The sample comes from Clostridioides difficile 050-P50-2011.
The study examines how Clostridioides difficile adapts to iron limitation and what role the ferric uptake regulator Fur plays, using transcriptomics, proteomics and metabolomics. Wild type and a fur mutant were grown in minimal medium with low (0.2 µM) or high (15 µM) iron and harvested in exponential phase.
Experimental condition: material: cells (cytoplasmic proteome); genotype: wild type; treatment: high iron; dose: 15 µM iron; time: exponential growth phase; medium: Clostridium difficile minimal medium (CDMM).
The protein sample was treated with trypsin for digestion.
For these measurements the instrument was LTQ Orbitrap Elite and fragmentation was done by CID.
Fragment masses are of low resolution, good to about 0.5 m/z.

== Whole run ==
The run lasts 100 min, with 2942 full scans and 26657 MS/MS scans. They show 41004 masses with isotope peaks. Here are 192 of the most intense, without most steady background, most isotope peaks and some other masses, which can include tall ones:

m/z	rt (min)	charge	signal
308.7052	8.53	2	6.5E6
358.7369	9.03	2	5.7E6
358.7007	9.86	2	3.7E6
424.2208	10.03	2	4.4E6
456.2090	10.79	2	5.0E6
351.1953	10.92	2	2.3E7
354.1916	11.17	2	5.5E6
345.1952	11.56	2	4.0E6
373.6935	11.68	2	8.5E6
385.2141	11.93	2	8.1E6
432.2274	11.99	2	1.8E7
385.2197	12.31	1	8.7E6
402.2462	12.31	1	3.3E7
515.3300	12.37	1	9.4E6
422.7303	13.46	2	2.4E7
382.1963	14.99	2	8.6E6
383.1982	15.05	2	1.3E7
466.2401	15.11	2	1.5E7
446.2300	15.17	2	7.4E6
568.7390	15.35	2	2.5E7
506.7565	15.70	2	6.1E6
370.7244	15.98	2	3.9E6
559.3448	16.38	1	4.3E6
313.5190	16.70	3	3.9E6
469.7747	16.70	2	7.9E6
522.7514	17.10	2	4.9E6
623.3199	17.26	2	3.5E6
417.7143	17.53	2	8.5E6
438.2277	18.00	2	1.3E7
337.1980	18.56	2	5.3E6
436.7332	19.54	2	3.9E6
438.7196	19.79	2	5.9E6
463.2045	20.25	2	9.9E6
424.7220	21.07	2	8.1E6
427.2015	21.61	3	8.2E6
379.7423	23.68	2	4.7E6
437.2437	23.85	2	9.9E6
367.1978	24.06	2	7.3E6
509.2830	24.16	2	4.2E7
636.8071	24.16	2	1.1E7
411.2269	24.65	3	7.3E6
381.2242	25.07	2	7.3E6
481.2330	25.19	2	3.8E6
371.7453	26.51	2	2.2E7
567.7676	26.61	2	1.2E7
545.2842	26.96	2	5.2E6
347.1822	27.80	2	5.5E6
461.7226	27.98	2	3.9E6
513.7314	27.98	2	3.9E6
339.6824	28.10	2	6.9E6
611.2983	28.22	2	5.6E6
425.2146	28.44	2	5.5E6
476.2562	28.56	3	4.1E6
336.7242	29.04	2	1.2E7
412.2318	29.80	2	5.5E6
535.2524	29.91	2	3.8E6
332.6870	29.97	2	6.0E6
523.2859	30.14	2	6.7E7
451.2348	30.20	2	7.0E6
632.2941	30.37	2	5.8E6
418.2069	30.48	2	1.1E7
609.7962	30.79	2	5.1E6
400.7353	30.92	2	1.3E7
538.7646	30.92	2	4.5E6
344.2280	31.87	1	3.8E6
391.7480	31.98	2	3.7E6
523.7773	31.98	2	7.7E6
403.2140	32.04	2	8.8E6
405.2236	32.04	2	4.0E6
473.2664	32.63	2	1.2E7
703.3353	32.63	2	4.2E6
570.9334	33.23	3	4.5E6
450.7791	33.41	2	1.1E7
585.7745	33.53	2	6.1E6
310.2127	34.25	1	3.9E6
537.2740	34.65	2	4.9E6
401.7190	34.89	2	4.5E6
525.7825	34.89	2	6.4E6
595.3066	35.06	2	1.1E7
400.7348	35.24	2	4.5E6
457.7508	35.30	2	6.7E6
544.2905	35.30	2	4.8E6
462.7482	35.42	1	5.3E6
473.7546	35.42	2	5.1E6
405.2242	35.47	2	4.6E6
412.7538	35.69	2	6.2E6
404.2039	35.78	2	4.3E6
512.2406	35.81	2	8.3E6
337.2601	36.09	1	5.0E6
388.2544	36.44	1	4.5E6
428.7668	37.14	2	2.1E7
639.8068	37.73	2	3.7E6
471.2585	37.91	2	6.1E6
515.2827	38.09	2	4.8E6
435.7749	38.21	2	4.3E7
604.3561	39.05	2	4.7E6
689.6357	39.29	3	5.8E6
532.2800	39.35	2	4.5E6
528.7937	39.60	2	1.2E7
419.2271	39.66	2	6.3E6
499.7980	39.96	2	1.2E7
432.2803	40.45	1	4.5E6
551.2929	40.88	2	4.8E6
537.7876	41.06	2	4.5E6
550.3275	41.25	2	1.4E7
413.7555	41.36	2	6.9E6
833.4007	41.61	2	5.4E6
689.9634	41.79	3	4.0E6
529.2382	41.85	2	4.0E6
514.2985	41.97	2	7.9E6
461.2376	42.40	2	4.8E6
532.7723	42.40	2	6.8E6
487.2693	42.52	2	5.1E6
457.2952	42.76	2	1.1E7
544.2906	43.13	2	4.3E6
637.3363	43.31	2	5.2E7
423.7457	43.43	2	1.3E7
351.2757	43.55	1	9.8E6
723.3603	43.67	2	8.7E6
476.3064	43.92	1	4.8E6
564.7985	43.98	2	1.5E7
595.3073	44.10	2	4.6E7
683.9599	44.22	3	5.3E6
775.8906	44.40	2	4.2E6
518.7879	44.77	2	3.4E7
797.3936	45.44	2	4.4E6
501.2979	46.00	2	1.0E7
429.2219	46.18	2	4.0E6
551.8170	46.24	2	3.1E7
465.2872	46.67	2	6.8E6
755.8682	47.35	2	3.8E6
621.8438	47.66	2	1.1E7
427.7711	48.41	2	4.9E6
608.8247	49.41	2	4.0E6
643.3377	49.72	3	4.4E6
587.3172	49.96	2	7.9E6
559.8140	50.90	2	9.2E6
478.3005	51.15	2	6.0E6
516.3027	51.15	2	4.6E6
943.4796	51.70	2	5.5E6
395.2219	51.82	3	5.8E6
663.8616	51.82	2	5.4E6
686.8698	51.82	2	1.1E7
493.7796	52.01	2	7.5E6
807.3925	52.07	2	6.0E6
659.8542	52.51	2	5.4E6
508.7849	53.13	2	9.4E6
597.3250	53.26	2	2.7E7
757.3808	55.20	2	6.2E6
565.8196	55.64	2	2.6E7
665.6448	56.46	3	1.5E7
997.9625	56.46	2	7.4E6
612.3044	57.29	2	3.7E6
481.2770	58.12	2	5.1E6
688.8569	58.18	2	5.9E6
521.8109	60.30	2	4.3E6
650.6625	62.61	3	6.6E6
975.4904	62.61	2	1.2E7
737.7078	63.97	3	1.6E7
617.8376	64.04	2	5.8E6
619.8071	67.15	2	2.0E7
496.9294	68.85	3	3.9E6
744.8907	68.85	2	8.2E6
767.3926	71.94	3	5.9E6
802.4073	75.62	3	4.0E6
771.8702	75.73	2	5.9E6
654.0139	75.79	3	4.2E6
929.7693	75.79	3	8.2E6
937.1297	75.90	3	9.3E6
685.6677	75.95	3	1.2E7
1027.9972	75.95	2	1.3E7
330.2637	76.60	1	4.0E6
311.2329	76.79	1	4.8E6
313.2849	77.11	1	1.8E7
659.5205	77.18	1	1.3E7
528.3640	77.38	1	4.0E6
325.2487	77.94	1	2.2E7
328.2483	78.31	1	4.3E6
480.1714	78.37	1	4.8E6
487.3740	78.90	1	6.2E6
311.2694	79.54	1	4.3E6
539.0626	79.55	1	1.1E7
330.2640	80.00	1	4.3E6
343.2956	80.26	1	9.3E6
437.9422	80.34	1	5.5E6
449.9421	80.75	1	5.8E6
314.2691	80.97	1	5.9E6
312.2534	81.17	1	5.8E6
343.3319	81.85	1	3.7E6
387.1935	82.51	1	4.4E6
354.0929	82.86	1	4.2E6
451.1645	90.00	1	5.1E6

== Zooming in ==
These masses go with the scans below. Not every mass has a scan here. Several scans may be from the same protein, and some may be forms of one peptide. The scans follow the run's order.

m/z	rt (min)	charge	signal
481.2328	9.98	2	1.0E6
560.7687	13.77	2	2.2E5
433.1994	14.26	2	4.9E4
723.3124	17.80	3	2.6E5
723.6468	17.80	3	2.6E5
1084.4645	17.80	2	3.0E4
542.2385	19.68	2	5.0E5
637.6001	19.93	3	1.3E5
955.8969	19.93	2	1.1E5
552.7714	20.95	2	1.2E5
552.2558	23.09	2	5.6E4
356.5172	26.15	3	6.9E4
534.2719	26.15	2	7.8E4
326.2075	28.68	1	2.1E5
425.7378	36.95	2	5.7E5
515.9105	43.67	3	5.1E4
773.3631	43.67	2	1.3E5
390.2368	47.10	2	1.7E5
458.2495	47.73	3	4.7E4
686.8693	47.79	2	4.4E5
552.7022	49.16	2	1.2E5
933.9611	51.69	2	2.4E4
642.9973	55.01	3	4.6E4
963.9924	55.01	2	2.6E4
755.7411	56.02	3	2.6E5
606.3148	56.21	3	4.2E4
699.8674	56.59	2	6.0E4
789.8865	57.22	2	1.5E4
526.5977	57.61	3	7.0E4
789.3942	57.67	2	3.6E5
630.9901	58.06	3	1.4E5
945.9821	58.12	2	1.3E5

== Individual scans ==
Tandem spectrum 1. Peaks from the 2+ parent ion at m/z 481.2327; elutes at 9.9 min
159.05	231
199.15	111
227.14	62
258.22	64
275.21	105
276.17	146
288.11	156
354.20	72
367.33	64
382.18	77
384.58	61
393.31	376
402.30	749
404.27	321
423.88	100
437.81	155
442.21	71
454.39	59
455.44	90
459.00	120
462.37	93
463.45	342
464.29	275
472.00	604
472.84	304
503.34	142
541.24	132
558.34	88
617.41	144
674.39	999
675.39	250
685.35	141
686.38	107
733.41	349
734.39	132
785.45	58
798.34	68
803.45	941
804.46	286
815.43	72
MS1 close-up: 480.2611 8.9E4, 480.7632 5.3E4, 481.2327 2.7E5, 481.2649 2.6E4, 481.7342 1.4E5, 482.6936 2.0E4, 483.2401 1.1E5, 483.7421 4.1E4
Candidates, best first:
1. SAEGNVQEK, probability 0.99
Peak identities: b2 = 159.05 | y2-H2O = 258.22 | y2 = 276.17 | b3 = 288.11 | y7 2+ = 402.30 | y3 = 404.27 | y8 2+ = 437.81 | b5-NH3 = 442.21 | precursor-H2O 2+ = 472.00 | y4 = 503.34 | b6-NH3 = 541.24 | b6 = 558.34 | y5 = 617.41 | y6 = 674.39 | y6 iso1 = 675.39 | b7 = 686.38 | y7-H2O = 785.45 | b8-NH3 = 798.34 | y7 = 803.45 | y7 iso1 = 804.46 | b8 = 815.43

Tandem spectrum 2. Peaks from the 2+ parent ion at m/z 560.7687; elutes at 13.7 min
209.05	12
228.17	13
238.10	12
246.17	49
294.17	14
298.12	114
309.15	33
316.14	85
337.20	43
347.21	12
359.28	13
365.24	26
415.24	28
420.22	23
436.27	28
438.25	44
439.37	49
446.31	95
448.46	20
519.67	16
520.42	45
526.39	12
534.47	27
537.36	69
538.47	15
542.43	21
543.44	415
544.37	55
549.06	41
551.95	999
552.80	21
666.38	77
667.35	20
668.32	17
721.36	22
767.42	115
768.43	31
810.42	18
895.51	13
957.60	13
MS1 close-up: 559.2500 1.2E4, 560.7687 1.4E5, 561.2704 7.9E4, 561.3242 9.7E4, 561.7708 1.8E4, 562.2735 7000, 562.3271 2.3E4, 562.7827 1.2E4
Candidates, best first:
1. QPGATETAAM[+15.9949]K, probability 0.99
Peak identities: y2 = 294.17 | b4-NH3 = 337.20 | y3 = 365.24 | y4 = 436.27 | b5-NH3 = 438.25 | y9-H2O 2+ = 439.37 | y9 2+ = 448.46 | y5-NH3 = 520.42 | y5 = 537.36 | y5 iso1 = 538.47 | precursor-H2O 2+ = 551.95 | y6 = 666.38 | y7 = 767.42 | y7 iso1 = 768.43 | b9-NH3 = 810.42

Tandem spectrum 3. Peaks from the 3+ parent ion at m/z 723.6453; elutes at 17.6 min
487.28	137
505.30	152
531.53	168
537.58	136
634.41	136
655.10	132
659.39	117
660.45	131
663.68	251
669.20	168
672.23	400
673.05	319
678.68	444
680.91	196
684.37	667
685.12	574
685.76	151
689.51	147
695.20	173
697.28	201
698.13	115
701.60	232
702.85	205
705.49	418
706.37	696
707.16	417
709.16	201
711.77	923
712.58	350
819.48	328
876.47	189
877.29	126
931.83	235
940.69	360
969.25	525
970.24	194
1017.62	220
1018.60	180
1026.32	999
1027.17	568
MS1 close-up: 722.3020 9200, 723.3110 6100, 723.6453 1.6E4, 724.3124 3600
Candidates, best first:
1. EKTGTDENTDSKDSENQGNV picked at isotope +1, probability 0.35
2. EKTGTDEN[+0.9840]TDSKDSENQGNV, probability 0.25
Peak identities (best match): y6 = 660.45 | b19 3+ = 684.37 | b13 2+ = 711.77 | b15 2+ = 819.48 | b16 2+ = 876.47 | b17 2+ = 940.69 | b18 2+ = 969.25 | b19 2+ = 1026.32

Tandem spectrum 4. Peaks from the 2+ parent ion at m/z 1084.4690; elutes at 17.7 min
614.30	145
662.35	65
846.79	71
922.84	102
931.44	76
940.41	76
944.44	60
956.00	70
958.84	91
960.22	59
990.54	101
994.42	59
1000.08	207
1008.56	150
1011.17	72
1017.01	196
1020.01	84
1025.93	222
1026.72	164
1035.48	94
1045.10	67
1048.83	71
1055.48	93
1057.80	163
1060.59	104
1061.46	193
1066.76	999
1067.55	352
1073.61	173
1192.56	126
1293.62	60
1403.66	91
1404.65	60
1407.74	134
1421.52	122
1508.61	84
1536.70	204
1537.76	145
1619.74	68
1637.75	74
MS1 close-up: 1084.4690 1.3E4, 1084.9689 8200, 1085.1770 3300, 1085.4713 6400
Candidates, best first:
1. EKTGTDENTDSKDSENQGNV, probability 0.99
Peak identities: b6-H2O = 614.30 | b17 2+ = 940.41 | y18 2+ = 956.00 | y9 = 990.54 | y19-H2O 2+ = 1011.17 | y19 2+ = 1020.01 | b19 2+ = 1025.93 | y10-NH3 = 1060.59 | b10-H2O = 1073.61 | y11 = 1192.56 | y12 = 1293.62 | b13-H2O = 1403.66 | y13 = 1407.74 | b13 = 1421.52 | b14 = 1508.61 | y14 = 1536.70 | y14 iso1 = 1537.76 | b15-H2O = 1619.74 | b15 = 1637.75

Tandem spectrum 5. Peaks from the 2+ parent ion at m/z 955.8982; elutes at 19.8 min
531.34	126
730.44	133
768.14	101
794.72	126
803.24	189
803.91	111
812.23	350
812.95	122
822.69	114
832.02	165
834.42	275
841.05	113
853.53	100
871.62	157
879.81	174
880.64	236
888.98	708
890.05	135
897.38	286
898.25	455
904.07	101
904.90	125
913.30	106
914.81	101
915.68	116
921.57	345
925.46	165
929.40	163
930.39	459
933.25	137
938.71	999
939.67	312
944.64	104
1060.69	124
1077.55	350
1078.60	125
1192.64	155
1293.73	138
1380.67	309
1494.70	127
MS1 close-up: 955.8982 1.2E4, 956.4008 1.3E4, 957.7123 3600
Relative to scan 4, the neutral mass is about 257.14 Da lighter. The peaks in common include that scan's y11 and y12. Shifted by that mass, divided by the ion's charge: that scan's b15 to 1380.67 (b13 here), b17 2+ to 812.23 (b15 2+ here).
Candidates, best first:
1. TGTDENTDSKDSENQGNV, probability 0.99
Peak identities: y5 = 531.34 | y7-NH3 = 730.44 | b15 2+ = 812.23 | b8 = 834.42 | b9 = 921.57 | y10 = 1077.55 | y10 iso1 = 1078.60 | y11 = 1192.64 | y12 = 1293.73 | b13 = 1380.67 | b14 = 1494.70

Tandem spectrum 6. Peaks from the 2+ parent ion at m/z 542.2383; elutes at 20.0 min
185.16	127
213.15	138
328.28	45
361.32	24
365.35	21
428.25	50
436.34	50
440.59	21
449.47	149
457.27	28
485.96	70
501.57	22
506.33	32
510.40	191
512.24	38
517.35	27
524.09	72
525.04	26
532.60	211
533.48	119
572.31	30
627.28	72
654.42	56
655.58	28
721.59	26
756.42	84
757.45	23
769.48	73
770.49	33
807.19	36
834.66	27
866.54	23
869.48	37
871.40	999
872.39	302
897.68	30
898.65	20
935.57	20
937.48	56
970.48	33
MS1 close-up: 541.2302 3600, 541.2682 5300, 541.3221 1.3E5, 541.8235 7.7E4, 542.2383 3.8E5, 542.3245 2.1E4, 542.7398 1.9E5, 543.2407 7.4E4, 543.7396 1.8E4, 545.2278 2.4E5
Candidates, best first:
1. LVDEDM[+15.9949]AM[+15.9949]K, probability 0.99
Peak identities: a2 = 185.16 | b2 = 213.15 | b3 = 328.28 | y3 = 365.35 | y7 2+ = 436.34 | b4 = 457.27 | y8 2+ = 485.96 | y4 = 512.24 | b5 = 572.31 | y5 = 627.28 | y6 = 756.42 | y6 iso1 = 757.45 | y7 = 871.40 | y7 iso1 = 872.39 | b8 = 937.48 | y8 = 970.48

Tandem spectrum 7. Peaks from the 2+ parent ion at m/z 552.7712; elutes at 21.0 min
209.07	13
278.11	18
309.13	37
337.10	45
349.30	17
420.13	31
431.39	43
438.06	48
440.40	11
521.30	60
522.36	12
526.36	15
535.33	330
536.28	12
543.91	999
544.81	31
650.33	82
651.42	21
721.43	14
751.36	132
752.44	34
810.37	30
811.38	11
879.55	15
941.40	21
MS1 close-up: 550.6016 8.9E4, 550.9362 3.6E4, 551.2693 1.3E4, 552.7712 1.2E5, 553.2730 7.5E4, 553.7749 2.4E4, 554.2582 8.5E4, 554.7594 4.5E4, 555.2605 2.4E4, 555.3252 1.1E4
Against scan 2, this peptide measures about 15.99 Da lighter. Shifted by that mass: scan 2's y2 to 278.11, y3 to 349.30, y4 to 420.13, y5 to 521.30, y6 to 650.33.
Candidates, best first:
1. QPGATETAAMK, probability 0.99
Peak identities: b2-NH3 = 209.07 | y2 = 278.11 | b4-NH3 = 337.10 | y3 = 349.30 | y4 = 420.13 | y9-H2O 2+ = 431.39 | b5-NH3 = 438.06 | y5 = 521.30 | y5 iso1 = 522.36 | precursor-H2O 2+ = 543.91 | y6 = 650.33 | y6 iso1 = 651.42 | y7 = 751.36 | y7 iso1 = 752.44 | b9-NH3 = 810.37 | b9-NH3 iso1 = 811.38 | b10-NH3 = 941.40

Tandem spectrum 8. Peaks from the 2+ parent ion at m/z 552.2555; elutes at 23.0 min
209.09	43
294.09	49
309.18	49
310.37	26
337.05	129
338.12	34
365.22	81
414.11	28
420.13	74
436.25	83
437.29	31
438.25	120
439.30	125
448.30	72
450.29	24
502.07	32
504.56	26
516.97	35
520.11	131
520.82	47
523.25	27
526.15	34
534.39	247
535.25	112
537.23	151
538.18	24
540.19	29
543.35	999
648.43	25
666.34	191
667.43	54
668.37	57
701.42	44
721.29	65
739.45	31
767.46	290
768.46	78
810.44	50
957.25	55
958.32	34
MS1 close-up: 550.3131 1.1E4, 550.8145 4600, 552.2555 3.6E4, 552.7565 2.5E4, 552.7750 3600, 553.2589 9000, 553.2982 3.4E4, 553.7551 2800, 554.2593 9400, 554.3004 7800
Against scan 2, this peptide measures about 17.03 Da lighter. The peaks in common include that scan's y2, y3, y4, y5, y6, y7 and y9 2+.
Candidates, best first:
1. [-17.0265]-QPGATETAAM[+15.9949]K, probability 0.99
Peak identities: b2 = 209.09 | y2 = 294.09 | a4 = 309.18 | b4 = 337.05 | y3 = 365.22 | b5-H2O = 420.13 | y4 = 436.25 | y4 iso1 = 437.29 | b5 = 438.25 | y9-H2O 2+ = 439.30 | y9 2+ = 448.30 | y5 = 537.23 | y5 iso1 = 538.18 | precursor-H2O 2+ = 543.35 | y6-H2O = 648.43 | y6 = 666.34 | y6 iso1 = 667.43 | b7 = 668.37 | b8-H2O = 721.29 | b8 = 739.45 | y7 = 767.46 | y7 iso1 = 768.46 | b9 = 810.44

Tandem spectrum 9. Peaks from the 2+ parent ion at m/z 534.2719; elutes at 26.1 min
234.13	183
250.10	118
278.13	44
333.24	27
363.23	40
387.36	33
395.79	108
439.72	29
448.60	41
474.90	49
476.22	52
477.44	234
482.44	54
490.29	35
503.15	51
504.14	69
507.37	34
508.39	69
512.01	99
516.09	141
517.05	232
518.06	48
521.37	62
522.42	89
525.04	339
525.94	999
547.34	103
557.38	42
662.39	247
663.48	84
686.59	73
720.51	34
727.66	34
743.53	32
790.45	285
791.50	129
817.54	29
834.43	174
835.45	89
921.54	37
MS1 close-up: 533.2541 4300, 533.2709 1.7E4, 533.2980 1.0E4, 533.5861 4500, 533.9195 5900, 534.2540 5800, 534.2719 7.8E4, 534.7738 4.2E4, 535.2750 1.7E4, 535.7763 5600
Candidates, best first:
1. NYKDALESK, probability 0.99
Peak identities: y2 = 234.13 | a2 = 250.10 | b2 = 278.13 | y3 = 363.23 | y7 2+ = 395.79 | y4 = 476.22 | y8 2+ = 477.44 | b4-NH3 = 504.14 | b4 = 521.37 | precursor-H2O 2+ = 525.04 | y5 = 547.34 | y6 = 662.39 | y6 iso1 = 663.48 | y7 = 790.45 | y7 iso1 = 791.50 | b7-NH3 = 817.54 | b7 = 834.43 | b7 iso1 = 835.45 | b8 = 921.54

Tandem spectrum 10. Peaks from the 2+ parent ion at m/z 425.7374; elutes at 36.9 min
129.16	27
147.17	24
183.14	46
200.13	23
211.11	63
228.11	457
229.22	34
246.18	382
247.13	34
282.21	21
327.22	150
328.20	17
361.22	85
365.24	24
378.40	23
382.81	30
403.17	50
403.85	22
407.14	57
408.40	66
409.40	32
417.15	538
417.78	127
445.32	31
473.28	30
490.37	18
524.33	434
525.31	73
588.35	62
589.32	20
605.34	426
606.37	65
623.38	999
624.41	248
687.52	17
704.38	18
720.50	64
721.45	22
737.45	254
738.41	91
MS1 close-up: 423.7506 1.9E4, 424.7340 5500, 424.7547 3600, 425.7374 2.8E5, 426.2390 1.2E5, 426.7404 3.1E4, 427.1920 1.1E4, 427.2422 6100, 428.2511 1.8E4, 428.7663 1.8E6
Candidates, best first:
1. INVYDVK, probability 0.99
Peak identities: y1-H2O = 129.16 | y1 = 147.17 | a2 = 200.13 | b2-NH3 = 211.11 | b2 = 228.11 | y2 = 246.18 | b3 = 327.22 | y3 = 361.22 | precursor-H2O 2+ = 417.15 | b4-NH3 = 473.28 | b4 = 490.37 | y4 = 524.33 | y4 iso1 = 525.31 | b5-NH3 = 588.35 | b5-NH3 iso1 = 589.32 | b5 = 605.34 | y5 = 623.38 | y5 iso1 = 624.41 | b6 = 704.38 | y6 = 737.45 | y6 iso1 = 738.41

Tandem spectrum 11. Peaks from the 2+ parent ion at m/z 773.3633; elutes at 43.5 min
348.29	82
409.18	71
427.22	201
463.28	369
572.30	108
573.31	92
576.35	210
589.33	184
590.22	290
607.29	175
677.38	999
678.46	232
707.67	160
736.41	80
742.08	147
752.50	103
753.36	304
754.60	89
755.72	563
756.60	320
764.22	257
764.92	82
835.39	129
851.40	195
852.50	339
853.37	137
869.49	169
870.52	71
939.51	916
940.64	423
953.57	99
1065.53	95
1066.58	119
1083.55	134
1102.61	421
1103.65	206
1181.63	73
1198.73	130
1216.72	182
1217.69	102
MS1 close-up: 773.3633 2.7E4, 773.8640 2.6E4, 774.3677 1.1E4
Candidates, best first:
1. GGNTNYYVTLDSNK, probability 0.99
Peak identities: y3 = 348.29 | b5-NH3 = 427.22 | y4 = 463.28 | y5 = 576.35 | b6-H2O = 589.33 | b6-NH3 = 590.22 | b6 = 607.29 | y6 = 677.38 | y6 iso1 = 678.46 | b7-NH3 = 753.36 | precursor-H2O 2+ = 764.22 | b8-H2O = 851.40 | b8 = 869.49 | b8 iso1 = 870.52 | y8 = 939.51 | y8 iso1 = 940.64 | b10-H2O = 1065.53 | b10-NH3 = 1066.58 | b10 = 1083.55 | y9 = 1102.61 | y9 iso1 = 1103.65 | b11-NH3 = 1181.63 | y10 = 1216.72 | y10 iso1 = 1217.69

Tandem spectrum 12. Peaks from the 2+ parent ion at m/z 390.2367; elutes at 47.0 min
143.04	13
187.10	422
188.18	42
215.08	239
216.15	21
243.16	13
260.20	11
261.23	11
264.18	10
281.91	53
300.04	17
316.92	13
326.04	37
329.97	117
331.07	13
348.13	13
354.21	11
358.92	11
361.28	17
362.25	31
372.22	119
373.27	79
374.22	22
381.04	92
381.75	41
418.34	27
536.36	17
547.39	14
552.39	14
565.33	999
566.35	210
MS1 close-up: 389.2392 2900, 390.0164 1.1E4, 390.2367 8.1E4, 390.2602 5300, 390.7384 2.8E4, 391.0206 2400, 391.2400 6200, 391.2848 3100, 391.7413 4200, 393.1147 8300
Candidates, best first: no peptide assigned

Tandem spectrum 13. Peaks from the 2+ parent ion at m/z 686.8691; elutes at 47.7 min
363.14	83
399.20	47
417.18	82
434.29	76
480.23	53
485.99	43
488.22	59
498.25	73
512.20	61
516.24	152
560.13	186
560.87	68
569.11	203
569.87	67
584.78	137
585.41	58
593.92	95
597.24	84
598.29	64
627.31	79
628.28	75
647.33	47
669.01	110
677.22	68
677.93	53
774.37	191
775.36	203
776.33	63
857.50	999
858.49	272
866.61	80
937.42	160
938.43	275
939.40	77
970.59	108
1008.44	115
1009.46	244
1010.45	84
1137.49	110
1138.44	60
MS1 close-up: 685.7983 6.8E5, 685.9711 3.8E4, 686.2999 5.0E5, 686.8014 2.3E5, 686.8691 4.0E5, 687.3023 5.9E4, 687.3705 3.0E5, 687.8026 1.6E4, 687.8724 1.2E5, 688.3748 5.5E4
Candidates, best first:
1. VSSELPLTQVGDK, probability 0.90
Peak identities: y9 2+ = 485.99 | a5 = 488.22 | b5-H2O = 498.25 | b5 = 516.24 | y11 2+ = 593.92 | y6 = 647.33 | precursor-H2O 2+ = 677.93 | y8 = 857.50 | y8 iso1 = 858.49 | b9-H2O = 937.42 | b9-NH3 = 938.43 | b9-NH3 iso1 = 939.40 | y9 = 970.59

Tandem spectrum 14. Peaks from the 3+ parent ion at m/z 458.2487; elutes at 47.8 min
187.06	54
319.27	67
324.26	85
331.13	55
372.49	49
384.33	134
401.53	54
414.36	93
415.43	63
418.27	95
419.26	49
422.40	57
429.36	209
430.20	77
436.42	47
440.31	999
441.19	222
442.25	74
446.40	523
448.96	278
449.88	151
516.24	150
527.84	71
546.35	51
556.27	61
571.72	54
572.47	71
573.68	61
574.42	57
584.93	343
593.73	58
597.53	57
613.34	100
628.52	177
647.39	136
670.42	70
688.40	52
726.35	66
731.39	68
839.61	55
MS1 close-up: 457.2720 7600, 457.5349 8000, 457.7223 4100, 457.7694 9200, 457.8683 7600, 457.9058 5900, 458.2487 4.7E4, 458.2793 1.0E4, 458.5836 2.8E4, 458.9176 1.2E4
Candidates, best first:
1. VSSELPLTQVGDK, probability 0.99
Peak identities: b2 = 187.06 | y3 = 319.27 | y6 2+ = 324.26 | b8 2+ = 414.36 | y4 = 418.27 | y8 2+ = 429.36 | b5 = 516.24 | b10 2+ = 527.84 | y5 = 546.35 | b11 2+ = 556.27 | y11-H2O 2+ = 584.93 | b6 = 613.34 | y12-H2O 2+ = 628.52 | y6 = 647.39 | b7 = 726.35

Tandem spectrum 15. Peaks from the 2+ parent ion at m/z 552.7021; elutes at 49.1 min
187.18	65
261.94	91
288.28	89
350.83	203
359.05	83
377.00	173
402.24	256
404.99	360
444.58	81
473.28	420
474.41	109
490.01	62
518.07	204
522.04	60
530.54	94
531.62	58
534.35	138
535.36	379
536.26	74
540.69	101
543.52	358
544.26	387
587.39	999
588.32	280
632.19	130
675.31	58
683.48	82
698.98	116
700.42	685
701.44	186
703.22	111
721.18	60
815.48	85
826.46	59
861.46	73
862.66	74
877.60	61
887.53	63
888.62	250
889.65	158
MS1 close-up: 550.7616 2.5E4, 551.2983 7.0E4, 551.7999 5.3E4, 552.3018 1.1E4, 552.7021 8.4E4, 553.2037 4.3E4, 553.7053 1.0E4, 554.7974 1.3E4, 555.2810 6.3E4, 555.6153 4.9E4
Candidates, best first: unidentified

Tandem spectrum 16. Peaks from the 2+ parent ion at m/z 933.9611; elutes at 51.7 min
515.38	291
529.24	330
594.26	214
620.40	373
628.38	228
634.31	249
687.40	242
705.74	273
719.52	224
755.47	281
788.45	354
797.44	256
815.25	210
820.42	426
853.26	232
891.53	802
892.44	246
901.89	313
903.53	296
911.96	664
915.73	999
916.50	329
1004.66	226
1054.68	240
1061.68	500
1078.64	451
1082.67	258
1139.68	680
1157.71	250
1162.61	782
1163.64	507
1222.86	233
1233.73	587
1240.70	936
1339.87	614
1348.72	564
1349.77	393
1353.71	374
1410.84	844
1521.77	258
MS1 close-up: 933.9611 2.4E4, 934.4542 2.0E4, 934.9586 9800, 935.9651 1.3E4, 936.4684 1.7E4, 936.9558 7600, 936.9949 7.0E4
Candidates, best first:
1. IGYGGAN[+0.9840]ATGIATVDAETGK, probability 0.90
Peak identities: y6 = 620.40 | b7 = 634.31 | b8-H2O = 687.40 | y7 = 719.52 | b9-H2O = 788.45 | y8 = 820.42 | y9 = 891.53 | y9 iso1 = 892.44 | y10 = 1004.66 | y11 = 1061.68 | y12 = 1162.61 | y12 iso1 = 1163.64 | y13 = 1233.73 | y14 = 1348.72 | y14 iso1 = 1349.77

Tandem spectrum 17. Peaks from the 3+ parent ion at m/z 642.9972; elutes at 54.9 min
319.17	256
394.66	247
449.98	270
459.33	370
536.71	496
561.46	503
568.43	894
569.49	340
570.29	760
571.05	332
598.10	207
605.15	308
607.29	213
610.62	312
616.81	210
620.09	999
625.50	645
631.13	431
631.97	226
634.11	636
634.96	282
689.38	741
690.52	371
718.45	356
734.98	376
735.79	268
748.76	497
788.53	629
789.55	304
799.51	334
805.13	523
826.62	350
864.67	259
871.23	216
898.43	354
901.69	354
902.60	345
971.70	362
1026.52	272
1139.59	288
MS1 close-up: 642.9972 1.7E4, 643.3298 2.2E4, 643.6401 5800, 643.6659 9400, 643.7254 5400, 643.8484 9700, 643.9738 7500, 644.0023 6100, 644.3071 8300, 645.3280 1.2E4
Candidates, best first:
1. VSASNPQDVQLVQEIDGK, probability 0.99
Peak identities: y3 = 319.17 | b9 2+ = 449.98 | b5 = 459.33 | y5 = 561.46 | b11 2+ = 570.29 | b12 2+ = 620.09 | y6 = 689.38 | y6 iso1 = 690.52 | y13 2+ = 734.98 | b14 2+ = 748.76 | y7 = 788.53 | y7 iso1 = 789.55 | b8 = 799.51 | b15 2+ = 805.13 | y16 2+ = 871.23 | b9 = 898.43 | y8 = 901.69 | b10 = 1026.52 | b11 = 1139.59

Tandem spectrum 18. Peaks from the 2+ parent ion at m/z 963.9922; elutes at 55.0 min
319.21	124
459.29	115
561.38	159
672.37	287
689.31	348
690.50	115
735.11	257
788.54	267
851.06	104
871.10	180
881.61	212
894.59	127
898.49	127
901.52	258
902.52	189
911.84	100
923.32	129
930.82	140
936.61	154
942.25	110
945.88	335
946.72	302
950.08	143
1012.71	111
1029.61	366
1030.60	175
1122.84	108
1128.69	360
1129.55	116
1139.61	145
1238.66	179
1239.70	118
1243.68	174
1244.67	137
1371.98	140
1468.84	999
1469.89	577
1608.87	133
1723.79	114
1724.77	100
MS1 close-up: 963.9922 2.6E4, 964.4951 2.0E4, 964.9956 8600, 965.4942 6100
The same neutral mass as scan 17, at another charge and at about the same time. Shared peaks include that scan's b11, y3, y5, y6, y7, y8, y13 2+ and y16 2+.
Candidates, best first:
1. VSASNPQDVQLVQEIDGK, probability 0.99
Peak identities: y3 = 319.21 | b5 = 459.29 | y5 = 561.38 | y6-NH3 = 672.37 | y6 = 689.31 | y6 iso1 = 690.50 | y13 2+ = 735.11 | y7 = 788.54 | y16 2+ = 871.10 | b9 = 898.49 | y8 = 901.52 | y8 iso1 = 902.52 | y9 = 1029.61 | y9 iso1 = 1030.60 | y10 = 1128.69 | y10 iso1 = 1129.55 | b11 = 1139.61 | b12 = 1238.66 | b12 iso1 = 1239.70 | y11 = 1243.68 | y11 iso1 = 1244.67 | y13 = 1468.84 | y13 iso1 = 1469.89 | b15 = 1608.87 | b16 = 1723.79 | b16 iso1 = 1724.77

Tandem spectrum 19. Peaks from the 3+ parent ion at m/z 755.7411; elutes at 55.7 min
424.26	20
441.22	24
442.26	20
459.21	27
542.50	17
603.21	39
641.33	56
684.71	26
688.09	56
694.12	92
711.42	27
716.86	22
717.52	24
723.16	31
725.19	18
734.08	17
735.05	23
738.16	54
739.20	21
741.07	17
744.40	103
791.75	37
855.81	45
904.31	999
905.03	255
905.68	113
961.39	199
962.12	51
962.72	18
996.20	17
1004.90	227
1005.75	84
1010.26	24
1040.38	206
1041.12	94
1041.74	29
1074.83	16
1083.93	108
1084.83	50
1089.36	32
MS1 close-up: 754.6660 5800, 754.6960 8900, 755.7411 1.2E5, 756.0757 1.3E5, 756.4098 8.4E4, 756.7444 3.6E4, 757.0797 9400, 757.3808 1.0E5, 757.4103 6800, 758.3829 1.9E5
Against scan 18, the neutral mass is about 338.23 Da heavier. The peaks in common include scan 18's b5. Moved by the same mass, divided by the ion's charge: that scan's y13 2+ to 904.31 (y16 2+ here), y16 2+ to 1040.38 (y19 2+ here).
Candidates, best first:
1. VSASNPQDVQLVQEIDGKPIK, probability 0.90
Peak identities: b5-H2O = 441.22 | b5 = 459.21 | y12 2+ = 684.71 | y19 3+ = 694.12 | y14 2+ = 791.75 | y15 2+ = 855.81 | y16 2+ = 904.31 | y17 2+ = 961.39 | y18 2+ = 1004.90 | y19 2+ = 1040.38 | y20 2+ = 1083.93

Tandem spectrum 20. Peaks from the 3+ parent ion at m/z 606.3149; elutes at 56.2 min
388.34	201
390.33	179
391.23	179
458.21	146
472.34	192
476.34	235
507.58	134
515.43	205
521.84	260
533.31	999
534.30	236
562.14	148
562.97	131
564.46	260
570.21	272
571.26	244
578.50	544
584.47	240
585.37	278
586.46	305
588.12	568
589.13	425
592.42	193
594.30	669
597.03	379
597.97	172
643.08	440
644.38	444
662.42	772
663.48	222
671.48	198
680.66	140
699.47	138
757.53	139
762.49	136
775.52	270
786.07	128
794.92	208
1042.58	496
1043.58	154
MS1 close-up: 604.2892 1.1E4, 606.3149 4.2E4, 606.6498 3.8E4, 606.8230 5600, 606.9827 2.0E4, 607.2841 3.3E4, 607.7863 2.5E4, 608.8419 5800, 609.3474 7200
Candidates, best first:
1. LDNDLKDEVLEGTVTR, probability 0.50
2. LDNDLKDEVIEGTVTR, probability 0.50
Peak identities (best match): y7 2+ = 388.34 | b4 = 458.21 | b8 2+ = 472.34 | y4 = 476.34 | b9 2+ = 521.84 | y5 = 533.31 | y5 iso1 = 534.30 | b10 2+ = 578.50 | b11 2+ = 643.08 | y6-H2O = 644.38 | y6 = 662.42 | y6 iso1 = 663.48 | y12 2+ = 680.66 | b6 = 699.47 | b14-H2O 2+ = 762.49 | y7 = 775.52 | y14-H2O 2+ = 786.07 | y14 2+ = 794.92 | b9 = 1042.58 | b9 iso1 = 1043.58

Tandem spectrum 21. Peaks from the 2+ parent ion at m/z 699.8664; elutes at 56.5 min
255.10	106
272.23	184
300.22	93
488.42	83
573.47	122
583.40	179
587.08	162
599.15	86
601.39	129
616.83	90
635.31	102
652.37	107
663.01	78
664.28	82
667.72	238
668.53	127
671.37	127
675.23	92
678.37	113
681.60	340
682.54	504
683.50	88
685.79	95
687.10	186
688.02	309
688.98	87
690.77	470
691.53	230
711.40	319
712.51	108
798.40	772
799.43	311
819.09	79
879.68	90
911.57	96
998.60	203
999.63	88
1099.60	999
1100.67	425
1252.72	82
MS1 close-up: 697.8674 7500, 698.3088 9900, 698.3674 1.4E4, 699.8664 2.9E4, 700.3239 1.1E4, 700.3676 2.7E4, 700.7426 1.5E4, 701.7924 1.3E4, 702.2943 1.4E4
Candidates, best first:
1. WITSLSGTSGYVK, probability 0.99
Peak identities: a2 = 272.23 | b2 = 300.22 | b4 = 488.42 | b5-H2O = 583.40 | b5 = 601.39 | precursor-H2O 2+ = 690.77 | y7 = 711.40 | y7 iso1 = 712.51 | y8 = 798.40 | y8 iso1 = 799.43 | y9 = 911.57 | y10 = 998.60 | y10 iso1 = 999.63 | y11 = 1099.60 | y11 iso1 = 1100.67 | b12 = 1252.72

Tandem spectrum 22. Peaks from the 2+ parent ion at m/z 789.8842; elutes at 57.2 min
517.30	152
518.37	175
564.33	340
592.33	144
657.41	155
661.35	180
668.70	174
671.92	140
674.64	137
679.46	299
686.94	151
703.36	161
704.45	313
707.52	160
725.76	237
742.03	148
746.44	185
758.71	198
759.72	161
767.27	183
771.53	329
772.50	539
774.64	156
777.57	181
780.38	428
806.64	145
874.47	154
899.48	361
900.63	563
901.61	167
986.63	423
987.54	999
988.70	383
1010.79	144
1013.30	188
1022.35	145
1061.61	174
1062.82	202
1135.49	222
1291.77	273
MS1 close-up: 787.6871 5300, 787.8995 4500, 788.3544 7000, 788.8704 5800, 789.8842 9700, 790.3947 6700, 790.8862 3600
Candidates, best first:
1. FTDDISPVSVN[+0.9840]DIR, probability 0.60
Peak identities: y4 = 518.37 | a5 = 564.33 | b5 = 592.33 | b6-H2O = 661.35 | b6 = 679.46 | y6 = 704.45 | y8 = 900.63 | y8 iso1 = 901.61 | y9 = 987.54 | y9 iso1 = 988.70 | b10 = 1061.61 | b12 = 1291.77

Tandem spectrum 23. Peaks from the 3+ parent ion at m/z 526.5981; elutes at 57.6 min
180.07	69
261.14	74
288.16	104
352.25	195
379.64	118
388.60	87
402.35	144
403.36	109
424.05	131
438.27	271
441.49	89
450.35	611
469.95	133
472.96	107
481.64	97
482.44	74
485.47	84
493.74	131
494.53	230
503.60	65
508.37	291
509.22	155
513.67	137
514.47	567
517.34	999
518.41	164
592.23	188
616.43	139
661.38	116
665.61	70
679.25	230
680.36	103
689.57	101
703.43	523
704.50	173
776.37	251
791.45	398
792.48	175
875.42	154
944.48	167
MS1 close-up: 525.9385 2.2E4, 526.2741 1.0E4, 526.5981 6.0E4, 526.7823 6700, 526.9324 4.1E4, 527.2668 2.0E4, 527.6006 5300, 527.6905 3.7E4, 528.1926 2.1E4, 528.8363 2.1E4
Candidates, best first:
1. FTDDISPVSVNDIR, probability 0.99
Peak identities: y2 = 288.16 | y6 2+ = 352.25 | b7 2+ = 388.60 | b8 2+ = 438.27 | y8 2+ = 450.35 | b9-H2O 2+ = 472.96 | b9 2+ = 481.64 | y9 2+ = 493.74 | y4 = 517.34 | y4 iso1 = 518.41 | b5 = 592.23 | y5 = 616.43 | b6-H2O = 661.38 | y12 2+ = 665.61 | b6 = 679.25 | b6 iso1 = 680.36 | y6 = 703.43 | y6 iso1 = 704.50 | b7 = 776.37 | b8 = 875.42 | b9-H2O = 944.48

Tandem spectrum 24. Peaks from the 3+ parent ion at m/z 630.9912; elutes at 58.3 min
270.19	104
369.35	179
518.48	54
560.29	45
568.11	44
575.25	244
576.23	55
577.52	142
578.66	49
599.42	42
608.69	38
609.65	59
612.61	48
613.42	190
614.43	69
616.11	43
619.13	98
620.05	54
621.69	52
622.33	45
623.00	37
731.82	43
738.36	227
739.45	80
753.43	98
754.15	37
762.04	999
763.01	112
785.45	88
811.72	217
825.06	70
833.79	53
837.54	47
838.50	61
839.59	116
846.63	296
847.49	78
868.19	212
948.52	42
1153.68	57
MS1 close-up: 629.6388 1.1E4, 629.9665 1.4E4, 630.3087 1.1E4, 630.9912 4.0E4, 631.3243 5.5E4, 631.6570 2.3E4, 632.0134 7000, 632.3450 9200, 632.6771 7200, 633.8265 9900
Candidates, best first:
1. GVLVPTEGTSLVYGNDNR, probability 0.90
Peak identities: b3 = 270.19 | b4 = 369.35 | y5 = 575.25 | y5 iso1 = 576.23 | b12 2+ = 577.52 | y6 = 738.36 | y6 iso1 = 739.45 | b8 = 753.43 | y14 2+ = 762.04 | y15 2+ = 811.72 | y7 = 837.54 | y16 2+ = 868.19 | b12 = 1153.68

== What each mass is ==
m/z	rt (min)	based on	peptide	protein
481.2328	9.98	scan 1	SAEGNVQEK	Cell shape-determining protein (A0AB74Q9I9)
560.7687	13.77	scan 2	QPGATETAAM[+15.9949]K	Cell shape-determining protein (A0AB74Q9I9)
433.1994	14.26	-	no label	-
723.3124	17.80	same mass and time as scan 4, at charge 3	EKTGTDENTDSKDSENQGNV	Cell shape-determining protein (A0AB74Q9I9)
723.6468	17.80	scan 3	EKTGTDENTDSKDSENQGNV picked at isotope +1 (only a guess)	Cell shape-determining protein (A0AB74Q9I9), if the peptide is right
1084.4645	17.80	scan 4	EKTGTDENTDSKDSENQGNV	Cell shape-determining protein (A0AB74Q9I9)
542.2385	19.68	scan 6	LVDEDM[+15.9949]AM[+15.9949]K	Cell shape-determining protein (A0AB74Q9I9)
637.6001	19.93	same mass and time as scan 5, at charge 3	TGTDENTDSKDSENQGNV	Cell shape-determining protein (A0AB74Q9I9)
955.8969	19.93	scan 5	TGTDENTDSKDSENQGNV	Cell shape-determining protein (A0AB74Q9I9)
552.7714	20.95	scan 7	QPGATETAAMK	Cell shape-determining protein (A0AB74Q9I9)
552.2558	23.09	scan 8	[-17.0265]-QPGATETAAM[+15.9949]K	Cell shape-determining protein (A0AB74Q9I9)
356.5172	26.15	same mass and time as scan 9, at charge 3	NYKDALESK	Cell shape-determining protein (A0AB74Q9I9)
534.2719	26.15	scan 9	NYKDALESK	Cell shape-determining protein (A0AB74Q9I9)
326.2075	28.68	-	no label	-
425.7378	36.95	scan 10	INVYDVK	Cell shape-determining protein (A0AB74Q9I9)
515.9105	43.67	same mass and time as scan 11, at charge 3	GGNTNYYVTLDSNK	Cell shape-determining protein (A0AB74Q9I9)
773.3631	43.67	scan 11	GGNTNYYVTLDSNK	Cell shape-determining protein (A0AB74Q9I9)
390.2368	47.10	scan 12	no label	-
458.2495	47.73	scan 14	VSSELPLTQVGDK	Cell shape-determining protein (A0AB74Q9I9)
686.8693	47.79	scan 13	VSSELPLTQVGDK	Cell shape-determining protein (A0AB74Q9I9)
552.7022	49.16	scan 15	no label	-
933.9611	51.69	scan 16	IGYGGAN[+0.9840]ATGIATVDAETGK	Cell shape-determining protein (A0AB74Q9I9)
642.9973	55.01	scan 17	VSASNPQDVQLVQEIDGK	Cell shape-determining protein (A0AB74Q9I9)
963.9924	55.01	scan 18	VSASNPQDVQLVQEIDGK	Cell shape-determining protein (A0AB74Q9I9)
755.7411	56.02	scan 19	VSASNPQDVQLVQEIDGKPIK	Cell shape-determining protein (A0AB74Q9I9)
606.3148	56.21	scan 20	LDNDLKDEVLEGTVTR (I or L uncertain)	Cell shape-determining protein (A0AB74Q9I9)
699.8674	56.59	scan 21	WITSLSGTSGYVK	Cell shape-determining protein (A0AB74Q9I9)
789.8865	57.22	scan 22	FTDDISPVSVN[+0.9840]DIR (uncertain)	Cell shape-determining protein (A0AB74Q9I9), if the peptide is right
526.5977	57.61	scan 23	FTDDISPVSVNDIR	Cell shape-determining protein (A0AB74Q9I9)
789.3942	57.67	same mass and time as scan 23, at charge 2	FTDDISPVSVNDIR	Cell shape-determining protein (A0AB74Q9I9)
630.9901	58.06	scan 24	GVLVPTEGTSLVYGNDNR	Cell shape-determining protein (A0AB74Q9I9)
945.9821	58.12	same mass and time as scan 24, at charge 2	GVLVPTEGTSLVYGNDNR	Cell shape-determining protein (A0AB74Q9I9)

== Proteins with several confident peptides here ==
- Scans 1, 2, 4, 5, 6, 7, 8, 9, 10, 11, 13, 14, 16, 17, 18, 19, 20, 21, 23 and 24: 16 peptides of Cell shape-determining protein (SAMEA1402399_01051, A0AB74Q9I9). These scans cover residues 104-126, 170-203, 254-280, 318-335, 369-388, 443-451, 457-472, 479-492, 502-514 and 547-566 of its 566 residues. Scans 3 and 22 may belong here too.